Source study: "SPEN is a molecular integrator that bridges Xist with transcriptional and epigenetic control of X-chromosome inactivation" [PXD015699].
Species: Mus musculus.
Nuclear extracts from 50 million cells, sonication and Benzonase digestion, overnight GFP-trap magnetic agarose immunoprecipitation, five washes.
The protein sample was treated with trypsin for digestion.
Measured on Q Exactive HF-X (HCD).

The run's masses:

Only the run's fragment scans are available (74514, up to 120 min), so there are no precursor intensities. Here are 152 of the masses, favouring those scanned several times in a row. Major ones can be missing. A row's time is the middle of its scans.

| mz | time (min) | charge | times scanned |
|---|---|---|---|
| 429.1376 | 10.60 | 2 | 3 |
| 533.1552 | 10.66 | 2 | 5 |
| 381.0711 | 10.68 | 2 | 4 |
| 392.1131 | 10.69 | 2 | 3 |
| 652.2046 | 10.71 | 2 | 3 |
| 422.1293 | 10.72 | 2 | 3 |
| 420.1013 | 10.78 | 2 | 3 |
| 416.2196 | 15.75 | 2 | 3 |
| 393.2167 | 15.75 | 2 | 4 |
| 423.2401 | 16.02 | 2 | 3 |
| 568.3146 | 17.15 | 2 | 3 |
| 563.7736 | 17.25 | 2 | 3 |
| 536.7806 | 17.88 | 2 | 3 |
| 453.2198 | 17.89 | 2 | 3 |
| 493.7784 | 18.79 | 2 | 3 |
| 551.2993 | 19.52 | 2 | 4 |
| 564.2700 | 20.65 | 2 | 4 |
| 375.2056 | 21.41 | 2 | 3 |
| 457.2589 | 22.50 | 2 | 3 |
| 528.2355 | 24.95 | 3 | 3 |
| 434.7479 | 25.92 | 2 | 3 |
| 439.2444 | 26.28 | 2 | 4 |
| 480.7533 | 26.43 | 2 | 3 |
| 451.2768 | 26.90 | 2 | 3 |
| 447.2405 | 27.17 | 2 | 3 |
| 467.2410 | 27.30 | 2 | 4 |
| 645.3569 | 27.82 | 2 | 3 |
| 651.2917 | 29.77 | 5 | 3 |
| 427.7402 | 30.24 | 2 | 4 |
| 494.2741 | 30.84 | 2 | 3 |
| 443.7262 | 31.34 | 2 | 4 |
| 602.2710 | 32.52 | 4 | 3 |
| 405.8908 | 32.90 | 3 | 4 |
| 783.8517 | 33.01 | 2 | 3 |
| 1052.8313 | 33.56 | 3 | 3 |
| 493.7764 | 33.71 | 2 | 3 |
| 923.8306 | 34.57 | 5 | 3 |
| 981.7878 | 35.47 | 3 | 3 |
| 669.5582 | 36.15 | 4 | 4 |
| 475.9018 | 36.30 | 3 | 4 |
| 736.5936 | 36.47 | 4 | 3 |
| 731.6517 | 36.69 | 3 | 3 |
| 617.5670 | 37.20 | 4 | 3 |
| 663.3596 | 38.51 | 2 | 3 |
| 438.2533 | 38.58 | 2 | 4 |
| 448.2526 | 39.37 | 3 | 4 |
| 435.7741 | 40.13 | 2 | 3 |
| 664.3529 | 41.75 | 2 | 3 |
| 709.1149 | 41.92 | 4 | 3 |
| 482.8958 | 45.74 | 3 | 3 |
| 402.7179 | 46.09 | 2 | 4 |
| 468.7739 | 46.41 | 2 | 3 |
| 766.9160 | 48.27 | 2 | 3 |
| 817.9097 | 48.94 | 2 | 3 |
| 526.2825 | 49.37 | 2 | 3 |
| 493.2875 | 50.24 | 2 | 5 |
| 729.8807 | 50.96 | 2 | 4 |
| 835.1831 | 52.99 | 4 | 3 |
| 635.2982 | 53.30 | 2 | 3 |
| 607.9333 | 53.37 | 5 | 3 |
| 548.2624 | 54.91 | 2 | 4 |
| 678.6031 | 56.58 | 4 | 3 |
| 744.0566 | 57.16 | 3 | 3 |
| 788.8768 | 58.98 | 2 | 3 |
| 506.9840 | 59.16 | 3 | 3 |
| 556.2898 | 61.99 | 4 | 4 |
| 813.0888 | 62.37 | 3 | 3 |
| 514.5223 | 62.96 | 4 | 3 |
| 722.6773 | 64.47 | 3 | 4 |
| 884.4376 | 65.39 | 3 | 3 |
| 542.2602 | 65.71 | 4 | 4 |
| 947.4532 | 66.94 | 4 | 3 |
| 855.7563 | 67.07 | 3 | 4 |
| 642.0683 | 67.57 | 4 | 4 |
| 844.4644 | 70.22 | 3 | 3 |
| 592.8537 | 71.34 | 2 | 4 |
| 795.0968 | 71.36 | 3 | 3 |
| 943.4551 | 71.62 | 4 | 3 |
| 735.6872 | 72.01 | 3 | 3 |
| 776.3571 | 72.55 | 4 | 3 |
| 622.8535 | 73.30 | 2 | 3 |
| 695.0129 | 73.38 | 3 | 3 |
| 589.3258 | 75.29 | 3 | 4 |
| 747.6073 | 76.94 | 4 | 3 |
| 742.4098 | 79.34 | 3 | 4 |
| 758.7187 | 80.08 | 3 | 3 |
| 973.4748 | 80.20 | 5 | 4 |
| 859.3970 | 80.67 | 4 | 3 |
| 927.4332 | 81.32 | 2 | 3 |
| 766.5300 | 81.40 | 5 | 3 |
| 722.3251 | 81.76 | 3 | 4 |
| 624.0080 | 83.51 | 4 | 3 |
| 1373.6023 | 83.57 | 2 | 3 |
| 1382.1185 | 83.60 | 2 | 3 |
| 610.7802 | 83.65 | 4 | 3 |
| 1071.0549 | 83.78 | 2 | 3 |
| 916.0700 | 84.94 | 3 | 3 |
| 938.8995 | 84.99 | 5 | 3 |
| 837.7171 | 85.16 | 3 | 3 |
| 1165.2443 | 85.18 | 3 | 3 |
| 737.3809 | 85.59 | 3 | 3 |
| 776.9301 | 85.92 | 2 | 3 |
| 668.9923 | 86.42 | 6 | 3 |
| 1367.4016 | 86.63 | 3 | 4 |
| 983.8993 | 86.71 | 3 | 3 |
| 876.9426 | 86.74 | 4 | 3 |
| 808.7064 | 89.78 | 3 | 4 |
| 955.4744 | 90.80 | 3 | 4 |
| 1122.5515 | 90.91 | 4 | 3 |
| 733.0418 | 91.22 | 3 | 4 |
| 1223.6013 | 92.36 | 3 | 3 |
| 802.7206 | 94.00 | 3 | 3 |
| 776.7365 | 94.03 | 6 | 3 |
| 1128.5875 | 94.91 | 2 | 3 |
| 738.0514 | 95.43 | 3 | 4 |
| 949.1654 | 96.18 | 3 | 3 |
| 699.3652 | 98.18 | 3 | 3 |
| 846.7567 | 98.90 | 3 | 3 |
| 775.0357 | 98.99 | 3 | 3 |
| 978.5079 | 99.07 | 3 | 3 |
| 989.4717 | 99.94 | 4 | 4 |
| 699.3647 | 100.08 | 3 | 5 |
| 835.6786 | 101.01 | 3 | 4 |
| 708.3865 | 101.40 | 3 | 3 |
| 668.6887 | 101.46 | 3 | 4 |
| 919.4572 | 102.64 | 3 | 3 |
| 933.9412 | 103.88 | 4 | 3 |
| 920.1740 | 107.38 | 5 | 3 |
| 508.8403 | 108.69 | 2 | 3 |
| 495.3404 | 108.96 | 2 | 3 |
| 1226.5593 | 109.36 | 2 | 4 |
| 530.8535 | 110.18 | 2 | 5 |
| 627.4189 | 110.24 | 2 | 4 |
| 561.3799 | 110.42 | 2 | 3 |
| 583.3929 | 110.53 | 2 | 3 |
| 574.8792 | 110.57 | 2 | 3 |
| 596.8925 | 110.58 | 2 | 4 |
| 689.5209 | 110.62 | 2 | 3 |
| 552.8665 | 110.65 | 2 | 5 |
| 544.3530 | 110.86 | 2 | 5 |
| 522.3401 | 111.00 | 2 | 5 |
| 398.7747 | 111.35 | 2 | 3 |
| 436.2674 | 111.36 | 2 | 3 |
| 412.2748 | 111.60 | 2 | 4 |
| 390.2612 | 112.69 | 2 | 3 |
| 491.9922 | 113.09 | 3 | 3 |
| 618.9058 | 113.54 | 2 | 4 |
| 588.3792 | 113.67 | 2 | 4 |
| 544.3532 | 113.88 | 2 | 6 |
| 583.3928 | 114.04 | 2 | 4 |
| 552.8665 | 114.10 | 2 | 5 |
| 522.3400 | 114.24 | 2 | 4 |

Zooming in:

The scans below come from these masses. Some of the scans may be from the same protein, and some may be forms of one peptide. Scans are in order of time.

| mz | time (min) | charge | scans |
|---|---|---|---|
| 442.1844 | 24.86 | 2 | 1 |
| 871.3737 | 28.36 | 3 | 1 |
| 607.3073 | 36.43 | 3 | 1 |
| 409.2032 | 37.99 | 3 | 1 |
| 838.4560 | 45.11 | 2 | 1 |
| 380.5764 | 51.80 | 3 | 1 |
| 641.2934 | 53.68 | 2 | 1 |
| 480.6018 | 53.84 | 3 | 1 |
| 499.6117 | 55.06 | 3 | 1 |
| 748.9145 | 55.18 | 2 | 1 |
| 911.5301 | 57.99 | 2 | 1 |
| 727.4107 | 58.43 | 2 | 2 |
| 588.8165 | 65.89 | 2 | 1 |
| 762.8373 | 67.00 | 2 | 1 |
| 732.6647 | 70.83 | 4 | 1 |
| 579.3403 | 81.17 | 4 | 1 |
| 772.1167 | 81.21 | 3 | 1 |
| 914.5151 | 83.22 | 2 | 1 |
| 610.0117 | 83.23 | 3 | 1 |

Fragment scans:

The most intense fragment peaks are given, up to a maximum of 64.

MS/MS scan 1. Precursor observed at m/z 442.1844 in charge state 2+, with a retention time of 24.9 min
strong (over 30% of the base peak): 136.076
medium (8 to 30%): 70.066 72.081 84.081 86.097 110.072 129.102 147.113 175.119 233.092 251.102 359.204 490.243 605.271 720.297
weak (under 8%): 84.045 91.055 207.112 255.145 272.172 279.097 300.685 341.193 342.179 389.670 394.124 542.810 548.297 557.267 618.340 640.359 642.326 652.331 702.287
Sequences that fit:
1. YDPTCER	90%
Interpreted peaks: {"immonium Y": 136.076, "y5": 605.271, "immonium P": 70.066, "y6": 720.297, "a2": 251.102, "y1": 175.119, "immonium E-18": 84.045, "b2": 279.097, "y6-18": 702.287}

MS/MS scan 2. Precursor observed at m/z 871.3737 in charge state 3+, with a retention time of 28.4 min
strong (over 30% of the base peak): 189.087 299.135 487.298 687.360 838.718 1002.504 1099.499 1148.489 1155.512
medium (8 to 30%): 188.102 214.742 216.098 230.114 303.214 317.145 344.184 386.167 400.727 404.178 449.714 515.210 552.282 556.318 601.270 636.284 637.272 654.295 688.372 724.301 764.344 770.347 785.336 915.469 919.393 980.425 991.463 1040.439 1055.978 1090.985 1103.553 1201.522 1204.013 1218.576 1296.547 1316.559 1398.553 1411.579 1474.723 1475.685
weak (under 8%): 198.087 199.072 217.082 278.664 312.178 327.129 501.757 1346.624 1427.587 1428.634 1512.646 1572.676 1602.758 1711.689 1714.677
Sequences that fit:
1. STQSENQHQGAQDTSDLMS(+79.97)PSKR	98%
Interpreted peaks: {"y4": 487.298, "y20-98^2+": 1099.499, "prec-98^3+": 838.718, "y6-98": 687.360, "b2": 189.087, "y9-98": 1002.504, "b3-18": 299.135, "y20^2+": 1148.489, "y5-98": 556.318, "y10-98": 1103.553, "b9": 1040.439, "y8-98": 915.469, "y5": 654.295, "y18-98^2+": 991.463, "y11-98": 1218.576, "y6": 785.336, "y7-98^2+": 400.727, "y19-98^2+": 1055.978, "y10": 1201.522, "b3": 317.145, "y21-17^2+": 1204.013, "y16^2+": 919.393, "b13": 1411.579, "y10-98^2+": 552.282, "b4": 404.178, "y7^2+": 449.714, "b4-18": 386.167, "b5-18": 515.210, "y10^2+": 601.270, "y11": 1316.559, "b12": 1296.547, "internal QS-28": 188.102, "y2": 303.214, "internal QS": 216.098, "y5-17": 637.272, "internal TQ": 230.114, "y6-98^2+": 344.184, "y5-18": 636.284, "internal SE": 217.082, "b16": 1714.677, "y5-98^2+": 278.664, "y9-98^2+": 501.757, "y14": 1572.676, "y12-98": 1346.624, "internal QS-18": 198.087, "internal SE-18": 199.072, "b14": 1512.646, "y12-17": 1427.587, "y15-98": 1602.758}

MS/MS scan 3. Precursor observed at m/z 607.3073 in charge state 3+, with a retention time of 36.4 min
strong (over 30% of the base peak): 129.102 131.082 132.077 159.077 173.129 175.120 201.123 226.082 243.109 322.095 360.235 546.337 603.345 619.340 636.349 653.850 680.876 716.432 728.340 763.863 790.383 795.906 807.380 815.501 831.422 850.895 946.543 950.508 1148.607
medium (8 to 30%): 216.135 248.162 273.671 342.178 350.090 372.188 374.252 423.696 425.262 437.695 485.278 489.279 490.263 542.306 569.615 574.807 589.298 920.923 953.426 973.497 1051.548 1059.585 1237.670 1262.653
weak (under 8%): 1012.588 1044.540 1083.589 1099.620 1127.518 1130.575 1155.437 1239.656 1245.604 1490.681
Sequences that fit: unassigned

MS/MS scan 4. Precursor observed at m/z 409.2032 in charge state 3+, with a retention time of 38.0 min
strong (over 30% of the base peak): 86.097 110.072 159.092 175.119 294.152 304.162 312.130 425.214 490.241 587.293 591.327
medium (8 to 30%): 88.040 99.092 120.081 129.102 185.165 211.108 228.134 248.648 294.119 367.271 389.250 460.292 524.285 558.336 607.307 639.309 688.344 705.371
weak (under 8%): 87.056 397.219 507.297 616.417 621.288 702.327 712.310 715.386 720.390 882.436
Sequences that fit:
1. SSHIVDPWER	99%
Interpreted peaks: {"immonium L/I": 86.097, "y1": 175.119, "y3": 490.241, "b3": 312.130, "y4": 587.293, "y2": 304.162, "immonium W": 159.092, "y4^2+": 294.152, "b4": 425.214, "immonium H": 110.072, "b6": 639.309, "b3-18": 294.119, "b5": 524.285, "immonium D": 88.040, "a4": 397.219, "y5": 702.327}

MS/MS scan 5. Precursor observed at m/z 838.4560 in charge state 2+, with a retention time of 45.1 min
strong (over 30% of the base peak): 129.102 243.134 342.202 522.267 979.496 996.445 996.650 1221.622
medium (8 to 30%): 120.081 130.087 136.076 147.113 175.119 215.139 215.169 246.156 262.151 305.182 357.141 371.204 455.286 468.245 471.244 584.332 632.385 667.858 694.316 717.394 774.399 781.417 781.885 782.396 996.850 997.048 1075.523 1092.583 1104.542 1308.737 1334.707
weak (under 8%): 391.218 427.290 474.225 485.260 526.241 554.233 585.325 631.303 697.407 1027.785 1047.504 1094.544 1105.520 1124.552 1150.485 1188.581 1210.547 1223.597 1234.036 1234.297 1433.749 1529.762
Sequences that fit:
1. IEVIEIMTDRGSGKK	99%
Interpreted peaks: {"b2": 243.134, "b3": 342.202, "y1-18": 129.102, "y9": 979.496, "y11": 1221.622, "y10": 1092.583, "y1": 147.113, "a2": 215.139, "y13^2+": 717.394, "b5": 584.332, "y12": 1334.707, "y12^2+": 667.858, "internal EVIE": 471.244, "y6": 632.385, "y1-17": 130.087, "b4": 455.286, "a4": 427.290, "b6": 697.407}

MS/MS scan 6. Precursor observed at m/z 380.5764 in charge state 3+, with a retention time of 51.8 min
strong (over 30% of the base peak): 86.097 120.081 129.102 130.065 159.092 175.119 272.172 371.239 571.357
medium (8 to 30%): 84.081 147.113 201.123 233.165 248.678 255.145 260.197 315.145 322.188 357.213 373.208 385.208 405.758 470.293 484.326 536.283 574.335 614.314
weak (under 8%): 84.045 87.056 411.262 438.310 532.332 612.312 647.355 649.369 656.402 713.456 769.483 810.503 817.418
Sequences that fit:
1. LKDIVSLVPR	98%
Interpreted peaks: {"immonium L/I": 86.097, "y2": 272.172, "y5": 571.357, "y3": 371.239, "y1": 175.119, "immonium K-17": 84.081, "y4": 484.326, "y2-17": 255.145, "internal SL": 201.123, "b3": 357.213, "b4": 470.293, "b6": 656.402, "b7": 769.483}

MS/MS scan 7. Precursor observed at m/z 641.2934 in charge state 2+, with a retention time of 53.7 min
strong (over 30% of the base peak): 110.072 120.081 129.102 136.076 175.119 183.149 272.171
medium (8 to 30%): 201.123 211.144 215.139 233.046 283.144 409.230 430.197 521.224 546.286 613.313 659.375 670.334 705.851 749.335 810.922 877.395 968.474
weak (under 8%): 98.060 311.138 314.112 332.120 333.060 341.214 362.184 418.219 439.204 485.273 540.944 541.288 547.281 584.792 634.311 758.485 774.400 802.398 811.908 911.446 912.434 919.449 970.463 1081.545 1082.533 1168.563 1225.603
Sequences that fit: no reliable match

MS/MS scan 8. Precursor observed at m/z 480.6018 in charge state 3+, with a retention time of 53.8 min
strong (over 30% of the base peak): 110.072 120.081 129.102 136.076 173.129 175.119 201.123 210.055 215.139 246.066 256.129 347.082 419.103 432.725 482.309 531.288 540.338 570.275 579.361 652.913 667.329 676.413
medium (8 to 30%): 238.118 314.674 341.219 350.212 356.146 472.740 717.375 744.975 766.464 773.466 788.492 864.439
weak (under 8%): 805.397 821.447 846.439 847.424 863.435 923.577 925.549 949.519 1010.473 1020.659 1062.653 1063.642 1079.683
Sequences that fit:
1. LTEEPPPPPPLPR	99%
Interpreted peaks: {"y5": 579.361, "y6": 676.413, "y1": 175.119, "y4": 482.309, "b5": 570.275, "b6": 667.329, "b2": 215.139, "y7": 773.466, "internal EEP": 356.146}

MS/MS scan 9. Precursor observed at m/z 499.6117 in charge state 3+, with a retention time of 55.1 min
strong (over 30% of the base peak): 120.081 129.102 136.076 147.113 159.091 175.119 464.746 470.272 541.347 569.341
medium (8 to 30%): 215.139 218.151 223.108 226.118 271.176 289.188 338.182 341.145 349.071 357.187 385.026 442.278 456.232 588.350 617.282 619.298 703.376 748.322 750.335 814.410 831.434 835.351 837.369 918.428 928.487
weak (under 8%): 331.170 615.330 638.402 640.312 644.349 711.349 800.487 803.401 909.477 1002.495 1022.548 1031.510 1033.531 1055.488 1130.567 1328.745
Sequences that fit:
1. ARELVPQDLWAAK	99%
Interpreted peaks: {"b5": 569.341, "b4": 470.272, "y1-18": 129.102, "a5": 541.347, "y8^2+": 464.746, "immonium W": 159.091, "y1": 147.113, "y6": 703.376, "b3": 357.187, "a4": 442.278, "internal PQ": 226.118, "internal PQD": 341.145, "y8": 928.487, "y8-17^2+": 456.232, "y2": 218.151, "y3": 289.188, "y7": 831.434, "y3-18": 271.176, "y5": 588.350, "y7-17": 814.410, "b8": 909.477, "internal PQDLWA": 711.349, "internal PQDLW": 640.312}

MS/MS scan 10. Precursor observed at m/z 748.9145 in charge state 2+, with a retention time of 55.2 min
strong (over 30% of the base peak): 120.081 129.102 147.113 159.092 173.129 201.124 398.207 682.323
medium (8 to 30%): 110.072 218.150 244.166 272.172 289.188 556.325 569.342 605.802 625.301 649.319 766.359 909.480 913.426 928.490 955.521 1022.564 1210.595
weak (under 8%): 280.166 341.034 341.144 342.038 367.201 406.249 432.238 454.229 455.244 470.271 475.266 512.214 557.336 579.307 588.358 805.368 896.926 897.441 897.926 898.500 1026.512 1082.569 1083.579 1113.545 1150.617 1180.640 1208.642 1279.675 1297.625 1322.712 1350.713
The same neutral mass as scan 9, in a different charge state and at about the same time. Shared peaks include that scan's b4, b5, b8, y1, y2, y3, y5 and y8.
Sequences that fit:
1. ARELVPQDLWAAK	99%
Interpreted peaks: {"y1-18": 129.102, "y2-17": 201.124, "immonium W": 159.092, "y1": 147.113, "b5": 569.342, "b8": 909.480, "y2": 218.150, "b9": 1022.564, "y3": 289.188, "y8": 928.490, "y4": 475.266, "internal PQD": 341.144, "y5": 588.358, "b11": 1279.675, "b8^2+": 455.244, "b12": 1350.713, "internal PQDL": 454.229, "b10": 1208.642, "b4": 470.271}
Apparently also in the isolation window: SISPSIFGGMDMKK/2 at m/z 749.38, with y3 406.249, y7 766.359, y8 913.426, y9 1026.512, y10 1113.545, y11 1210.595, y12 1297.625

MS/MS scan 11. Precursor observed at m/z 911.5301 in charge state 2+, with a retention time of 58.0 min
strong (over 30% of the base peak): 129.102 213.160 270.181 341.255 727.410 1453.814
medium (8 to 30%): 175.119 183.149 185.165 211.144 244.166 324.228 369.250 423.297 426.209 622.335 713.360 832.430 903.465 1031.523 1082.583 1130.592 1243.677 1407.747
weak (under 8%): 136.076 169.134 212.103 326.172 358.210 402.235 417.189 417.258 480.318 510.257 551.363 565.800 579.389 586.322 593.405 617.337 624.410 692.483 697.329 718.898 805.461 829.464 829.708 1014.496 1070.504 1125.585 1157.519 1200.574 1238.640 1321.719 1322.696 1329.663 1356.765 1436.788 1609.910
Sequences that fit:
1. VLGVPIIVQASQAEKNR	99%
Interpreted peaks: {"y13^2+": 727.410, "b3": 270.181, "y13": 1453.814, "a4": 341.255, "b2": 213.160, "y10": 1130.592, "internal PI": 211.144, "y9": 1031.523, "a2": 185.165, "internal PII": 324.228, "y8": 903.465, "internal PI-28": 183.149, "y11": 1243.677, "b4": 369.250, "y7": 832.430, "y1": 175.119, "internal VPII": 423.297, "y3": 417.258, "y13-17^2+": 718.898, "y15^2+": 805.461, "y5": 617.337, "b6": 579.389, "y13-17": 1436.788, "y12": 1356.765, "y9-17": 1014.496, "y10^2+": 565.800, "y15": 1609.910}

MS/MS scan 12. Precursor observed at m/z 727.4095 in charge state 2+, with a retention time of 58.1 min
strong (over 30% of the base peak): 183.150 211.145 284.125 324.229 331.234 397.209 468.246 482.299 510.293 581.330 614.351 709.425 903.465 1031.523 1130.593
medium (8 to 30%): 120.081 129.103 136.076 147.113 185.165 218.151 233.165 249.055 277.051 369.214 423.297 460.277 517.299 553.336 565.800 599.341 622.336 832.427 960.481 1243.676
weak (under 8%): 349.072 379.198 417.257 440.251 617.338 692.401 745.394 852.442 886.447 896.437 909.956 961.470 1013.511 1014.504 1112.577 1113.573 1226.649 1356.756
Compared with scan 11, this peptide measures about 368.24 Da lighter. The peaks in common include scan 11's y5, y7, y8, y9, y10, y10^2+, y11 and y12. Shifted by that mass: scan 11's b6 to 211.145 (b2 here).
Sequences that fit:
1. PIIVQASQAEKNR	99%
Interpreted peaks: {"b2": 211.145, "a2": 183.150, "b7": 709.425, "b3": 324.229, "y9": 1031.523, "y8": 903.465, "y10": 1130.593, "y7": 832.427, "y11": 1243.676, "y11^2+": 622.336, "b4": 423.297, "y10^2+": 565.800, "b7-17": 692.401, "y9-17": 1014.504, "y3": 417.257, "y5": 617.338, "y6": 745.394, "y9-18": 1013.511, "y10-17": 1113.573, "y11-17": 1226.649, "y8-17": 886.447, "y12": 1356.756, "y10-18": 1112.577}

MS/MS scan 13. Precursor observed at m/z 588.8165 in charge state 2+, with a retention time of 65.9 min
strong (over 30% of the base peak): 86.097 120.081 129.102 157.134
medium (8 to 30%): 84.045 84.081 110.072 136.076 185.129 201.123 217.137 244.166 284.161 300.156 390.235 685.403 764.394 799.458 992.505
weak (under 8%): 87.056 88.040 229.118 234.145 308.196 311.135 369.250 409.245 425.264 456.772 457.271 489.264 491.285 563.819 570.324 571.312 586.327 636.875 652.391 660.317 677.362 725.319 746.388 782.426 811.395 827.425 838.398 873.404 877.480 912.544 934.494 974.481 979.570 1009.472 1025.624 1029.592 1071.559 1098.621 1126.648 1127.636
Sequences that fit:
1. ALDLSWTGVSK	99%
Interpreted peaks: {"immonium L/I": 86.097, "a2": 157.134, "y1-18": 129.102, "b3": 300.156, "b2": 185.129, "immonium K-17": 84.081, "y7": 764.394, "y9": 992.505, "internal LS": 201.123, "y4": 390.235, "y6": 677.362, "y2": 234.145, "y5": 491.285, "internal LD": 229.118, "y8": 877.480, "immonium D": 88.040, "y7-18": 746.388}

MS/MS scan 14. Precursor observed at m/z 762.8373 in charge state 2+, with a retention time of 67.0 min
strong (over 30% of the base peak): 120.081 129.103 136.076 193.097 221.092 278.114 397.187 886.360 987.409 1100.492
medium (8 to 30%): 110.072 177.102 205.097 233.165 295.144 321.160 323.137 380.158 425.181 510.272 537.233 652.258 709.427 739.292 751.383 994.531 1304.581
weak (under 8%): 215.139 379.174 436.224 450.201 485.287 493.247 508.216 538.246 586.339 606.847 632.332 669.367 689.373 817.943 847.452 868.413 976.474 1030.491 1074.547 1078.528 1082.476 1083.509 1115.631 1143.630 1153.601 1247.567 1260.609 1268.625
Sequences that fit:
1. GYGFITFSDSECAK	99%
Interpreted peaks: {"immonium F": 120.081, "y9": 987.409, "b3": 278.114, "a2": 193.097, "immonium Y": 136.076, "a4": 397.187, "b2": 221.092, "y1-18": 129.103, "y10": 1100.492, "y8": 886.360, "y7": 739.292, "y5": 537.233, "internal GF-28": 177.102, "b4": 425.181, "y3": 321.160, "y12": 1304.581, "internal GF": 205.097, "y6": 652.258, "internal IT": 215.139, "y4": 450.201, "y11": 1247.567, "y10-18": 1082.476}

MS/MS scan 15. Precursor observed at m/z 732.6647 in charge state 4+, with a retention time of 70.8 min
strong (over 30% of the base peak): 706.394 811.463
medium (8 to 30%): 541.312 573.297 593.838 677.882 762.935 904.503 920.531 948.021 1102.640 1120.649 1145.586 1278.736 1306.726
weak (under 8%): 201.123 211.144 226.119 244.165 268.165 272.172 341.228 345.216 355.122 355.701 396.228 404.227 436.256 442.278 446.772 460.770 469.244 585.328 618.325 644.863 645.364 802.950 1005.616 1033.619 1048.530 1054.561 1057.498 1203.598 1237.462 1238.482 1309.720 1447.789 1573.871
Sequences that fit:
1. AIRPGTGGPLLSWPLGPAPPPRPPQLER	90%
Interpreted peaks: {"y15^2+": 811.463, "y13^2+": 706.394, "y12^2+": 677.882, "y14^2+": 762.935, "b12-18": 1102.640, "y10^2+": 593.838, "b12": 1120.649, "b13": 1306.726, "b10": 920.531, "y17^2+": 948.021, "y15^3+": 541.312, "a13": 1278.736, "y16^2+": 904.503, "b11": 1033.619, "internal PL": 211.144, "internal GPL": 268.165, "y15-17^2+": 802.950, "b10^2+": 460.770, "b13-18^2+ isotope": 645.364, "b13-18^2+": 644.863, "y10-17^2+": 585.328, "internal PQ": 226.119, "internal LS": 201.123, "b9^2+": 404.227, "b3": 341.228, "a11": 1005.616, "y10^3+": 396.228, "internal PPQL": 436.256, "b8^2+": 355.701}

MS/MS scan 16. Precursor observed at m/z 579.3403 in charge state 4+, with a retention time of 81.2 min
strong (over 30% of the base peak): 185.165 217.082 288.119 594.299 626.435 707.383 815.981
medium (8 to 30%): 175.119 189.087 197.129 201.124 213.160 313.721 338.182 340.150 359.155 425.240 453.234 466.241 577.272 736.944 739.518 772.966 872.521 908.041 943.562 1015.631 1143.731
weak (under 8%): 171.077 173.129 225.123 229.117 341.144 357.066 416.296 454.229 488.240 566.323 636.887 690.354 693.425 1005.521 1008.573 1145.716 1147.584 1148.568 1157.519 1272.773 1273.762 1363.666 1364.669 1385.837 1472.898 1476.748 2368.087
Sequences that fit:
1. VLSEAAISASLEKFEIPLKIR	99%
Interpreted peaks: {"a2": 185.165, "y14^2+": 815.981, "y5": 626.435, "internal SE": 217.082, "internal SEA": 288.119, "internal SE-28": 189.087, "b2": 213.160, "y17^2+": 943.562, "y8": 1015.631, "y1": 175.119, "internal LS": 201.124, "y15^2+": 872.521, "internal SEAA": 359.155, "y16^2+": 908.041, "y5^2+": 313.721, "y12^2+": 736.944, "y9": 1143.731, "y6": 739.518, "internal LS-28": 173.129, "y10": 1272.773, "y3": 416.296, "y10^2+": 636.887, "y11^2+": 693.425, "y12": 1472.898, "y11": 1385.837}

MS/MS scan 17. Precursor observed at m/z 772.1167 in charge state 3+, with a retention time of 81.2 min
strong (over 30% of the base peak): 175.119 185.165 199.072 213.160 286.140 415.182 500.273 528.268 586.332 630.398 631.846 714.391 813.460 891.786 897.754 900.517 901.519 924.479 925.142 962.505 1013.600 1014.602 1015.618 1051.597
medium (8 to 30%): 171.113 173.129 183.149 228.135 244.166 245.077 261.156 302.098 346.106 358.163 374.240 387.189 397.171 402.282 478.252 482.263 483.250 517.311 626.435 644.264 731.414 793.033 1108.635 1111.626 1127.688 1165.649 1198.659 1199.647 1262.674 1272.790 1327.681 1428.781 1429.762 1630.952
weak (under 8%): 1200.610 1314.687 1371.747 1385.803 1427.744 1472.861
The same neutral mass as scan 16, in a different charge state and at about the same time. Recurring here: scan 16's b2, y1 and y5.
Sequences that fit:
1. VLSEAAISASLEKFEIPLKIR	90%
Interpreted peaks: {"y19^2+": 1051.597, "a2": 185.165, "y1": 175.119, "b2": 213.160, "b5": 500.273, "y5": 626.435, "b14-18": 1428.781, "b5-18": 482.263, "b14-17": 1429.762, "y14": 1630.952}
Apparently also in the isolation window: IGDEIIAVNELLNK/2 at m/z 770.93, with b2 171.113, y2 261.156, b3 286.140, y3 374.240, b4 415.182, b5 528.268, y8 900.517, y9 1013.600

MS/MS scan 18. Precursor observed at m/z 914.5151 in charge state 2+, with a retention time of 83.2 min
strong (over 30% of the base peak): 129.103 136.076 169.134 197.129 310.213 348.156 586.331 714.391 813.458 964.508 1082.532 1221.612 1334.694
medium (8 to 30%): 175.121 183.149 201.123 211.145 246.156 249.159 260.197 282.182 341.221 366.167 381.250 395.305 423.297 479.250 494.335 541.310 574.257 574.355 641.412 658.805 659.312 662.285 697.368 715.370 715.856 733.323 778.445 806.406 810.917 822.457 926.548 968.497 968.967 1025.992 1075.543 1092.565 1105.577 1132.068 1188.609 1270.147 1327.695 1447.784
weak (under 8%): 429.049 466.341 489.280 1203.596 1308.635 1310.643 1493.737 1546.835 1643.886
Sequences that fit:
1. ALPVLIEQGEGFSQVLK	99%
Interpreted peaks: {"y15-18^2+": 813.458, "internal LPV": 310.213, "y11": 1221.612, "y1-18": 129.103, "y9": 964.508, "y12": 1334.694, "b4": 381.250, "b5": 494.335, "b3": 282.182, "y13": 1447.784, "y10": 1092.565, "y7": 778.445, "y10-17": 1075.543, "y15^2+": 822.457, "internal LPVL": 423.297, "y2": 260.197, "y5": 574.355, "internal QVL": 341.221, "y11-18": 1203.596, "a5": 466.341, "y15": 1643.886, "y14": 1546.835}
Apparently also in the isolation window: TTYLVLDEADRMLDMGFEPQIRK/3 at m/z 914.46, with b3 366.167, b4 479.250, y5 641.412, y9 1105.577

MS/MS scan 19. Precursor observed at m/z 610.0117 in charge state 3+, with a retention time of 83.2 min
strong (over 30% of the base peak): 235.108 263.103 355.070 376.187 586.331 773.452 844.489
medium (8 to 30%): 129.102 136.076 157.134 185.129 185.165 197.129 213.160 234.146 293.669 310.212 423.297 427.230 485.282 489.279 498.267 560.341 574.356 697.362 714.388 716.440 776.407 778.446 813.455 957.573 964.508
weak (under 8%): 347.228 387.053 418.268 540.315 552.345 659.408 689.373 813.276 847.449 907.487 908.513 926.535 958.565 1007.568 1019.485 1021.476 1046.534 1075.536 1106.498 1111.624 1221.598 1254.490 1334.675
The same neutral mass as scan 18, at another charge and at about the same time. Shared peaks include that scan's y5, y7 and y9.
Sequences that fit:
1. ALPVLIEQGEGFSQVLK	90%
Interpreted peaks: {"y16^3+": 586.331, "a2": 157.134, "y1-18": 129.102, "y7": 778.446, "b2": 185.129, "y15-18^2+": 813.455, "y5": 574.356, "y9": 964.508, "y8": 907.487, "y10-17": 1075.536}
Apparently also in the isolation window: DFLAGGVAAAISK/2 at m/z 610.34, with y2 234.146, b2 263.103, y3 347.228, b3 376.187, y4 418.268, y6 560.341, y7 659.408, y9 773.452, y10 844.489, y11 957.573

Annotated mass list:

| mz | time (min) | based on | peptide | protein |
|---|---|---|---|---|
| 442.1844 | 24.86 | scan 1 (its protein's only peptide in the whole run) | YDPTCER | C8a (rests on one peptide) |
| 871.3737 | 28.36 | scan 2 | STQSENQHQGAQDTSDLMS(+79.97)PSKR | Ints10 |
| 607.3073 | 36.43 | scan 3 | unassigned | - |
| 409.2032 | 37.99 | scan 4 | SSHIVDPWER | Ints10 |
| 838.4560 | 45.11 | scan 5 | IEVIEIMTDRGSGKK | Hnrnpa1 |
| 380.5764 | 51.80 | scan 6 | LKDIVSLVPR | Acsl3 |
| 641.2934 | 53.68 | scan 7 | unassigned | - |
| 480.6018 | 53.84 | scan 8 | LTEEPPPPPPLPR | Fbxl19 |
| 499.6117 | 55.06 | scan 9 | ARELVPQDLWAAK | Ints10 |
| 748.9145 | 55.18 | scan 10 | ARELVPQDLWAAK | Ints10 |
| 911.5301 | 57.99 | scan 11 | VLGVPIIVQASQAEKNR | Rbm39 |
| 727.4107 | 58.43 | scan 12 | PIIVQASQAEKNR | Rbm39 |
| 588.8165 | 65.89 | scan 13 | ALDLSWTGVSK | Fbxl19 |
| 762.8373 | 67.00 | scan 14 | GYGFITFSDSECAK | Rbm39 |
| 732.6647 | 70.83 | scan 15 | AIRPGTGGPLLSWPLGPAPPPRPPQLER | Fbxl19 |
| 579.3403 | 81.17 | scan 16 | VLSEAAISASLEKFEIPLKIR | Acsl3 |
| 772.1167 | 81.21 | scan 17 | VLSEAAISASLEKFEIPLKIR | Acsl3 |
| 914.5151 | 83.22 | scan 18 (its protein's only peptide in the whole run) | ALPVLIEQGEGFSQVLK | Nsl1 (rests on one peptide) |
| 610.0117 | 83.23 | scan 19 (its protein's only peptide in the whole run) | ALPVLIEQGEGFSQVLK | Nsl1 (rests on one peptide) |

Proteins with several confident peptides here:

- Scans 2, 4, 9 and 10: 3 peptides of Integrator complex subunit 10 (Ints10, Q8K2A7). These scans cover residues 14-26, 213-235 and 249-258 of its 710 residues.
- Scans 6, 16 and 17: 2 peptides of Fatty acid CoA ligase Acsl3 (Acsl3, Q9CZW4). These scans cover residues 221-230 and 661-681 of its 720 residues.
- Scans 8, 13 and 15: 3 peptides of F-box/LRR-repeat protein 19 (Fbxl19, Q6PB97). These scans cover residues 162-174, 352-379 and 467-477 of its 674 residues.
- Scans 11, 12 and 14: 3 peptides of RNA-binding protein 39 (Rbm39, Q8VH51). These scans cover residues 218-234 and 292-305 of its 530 residues.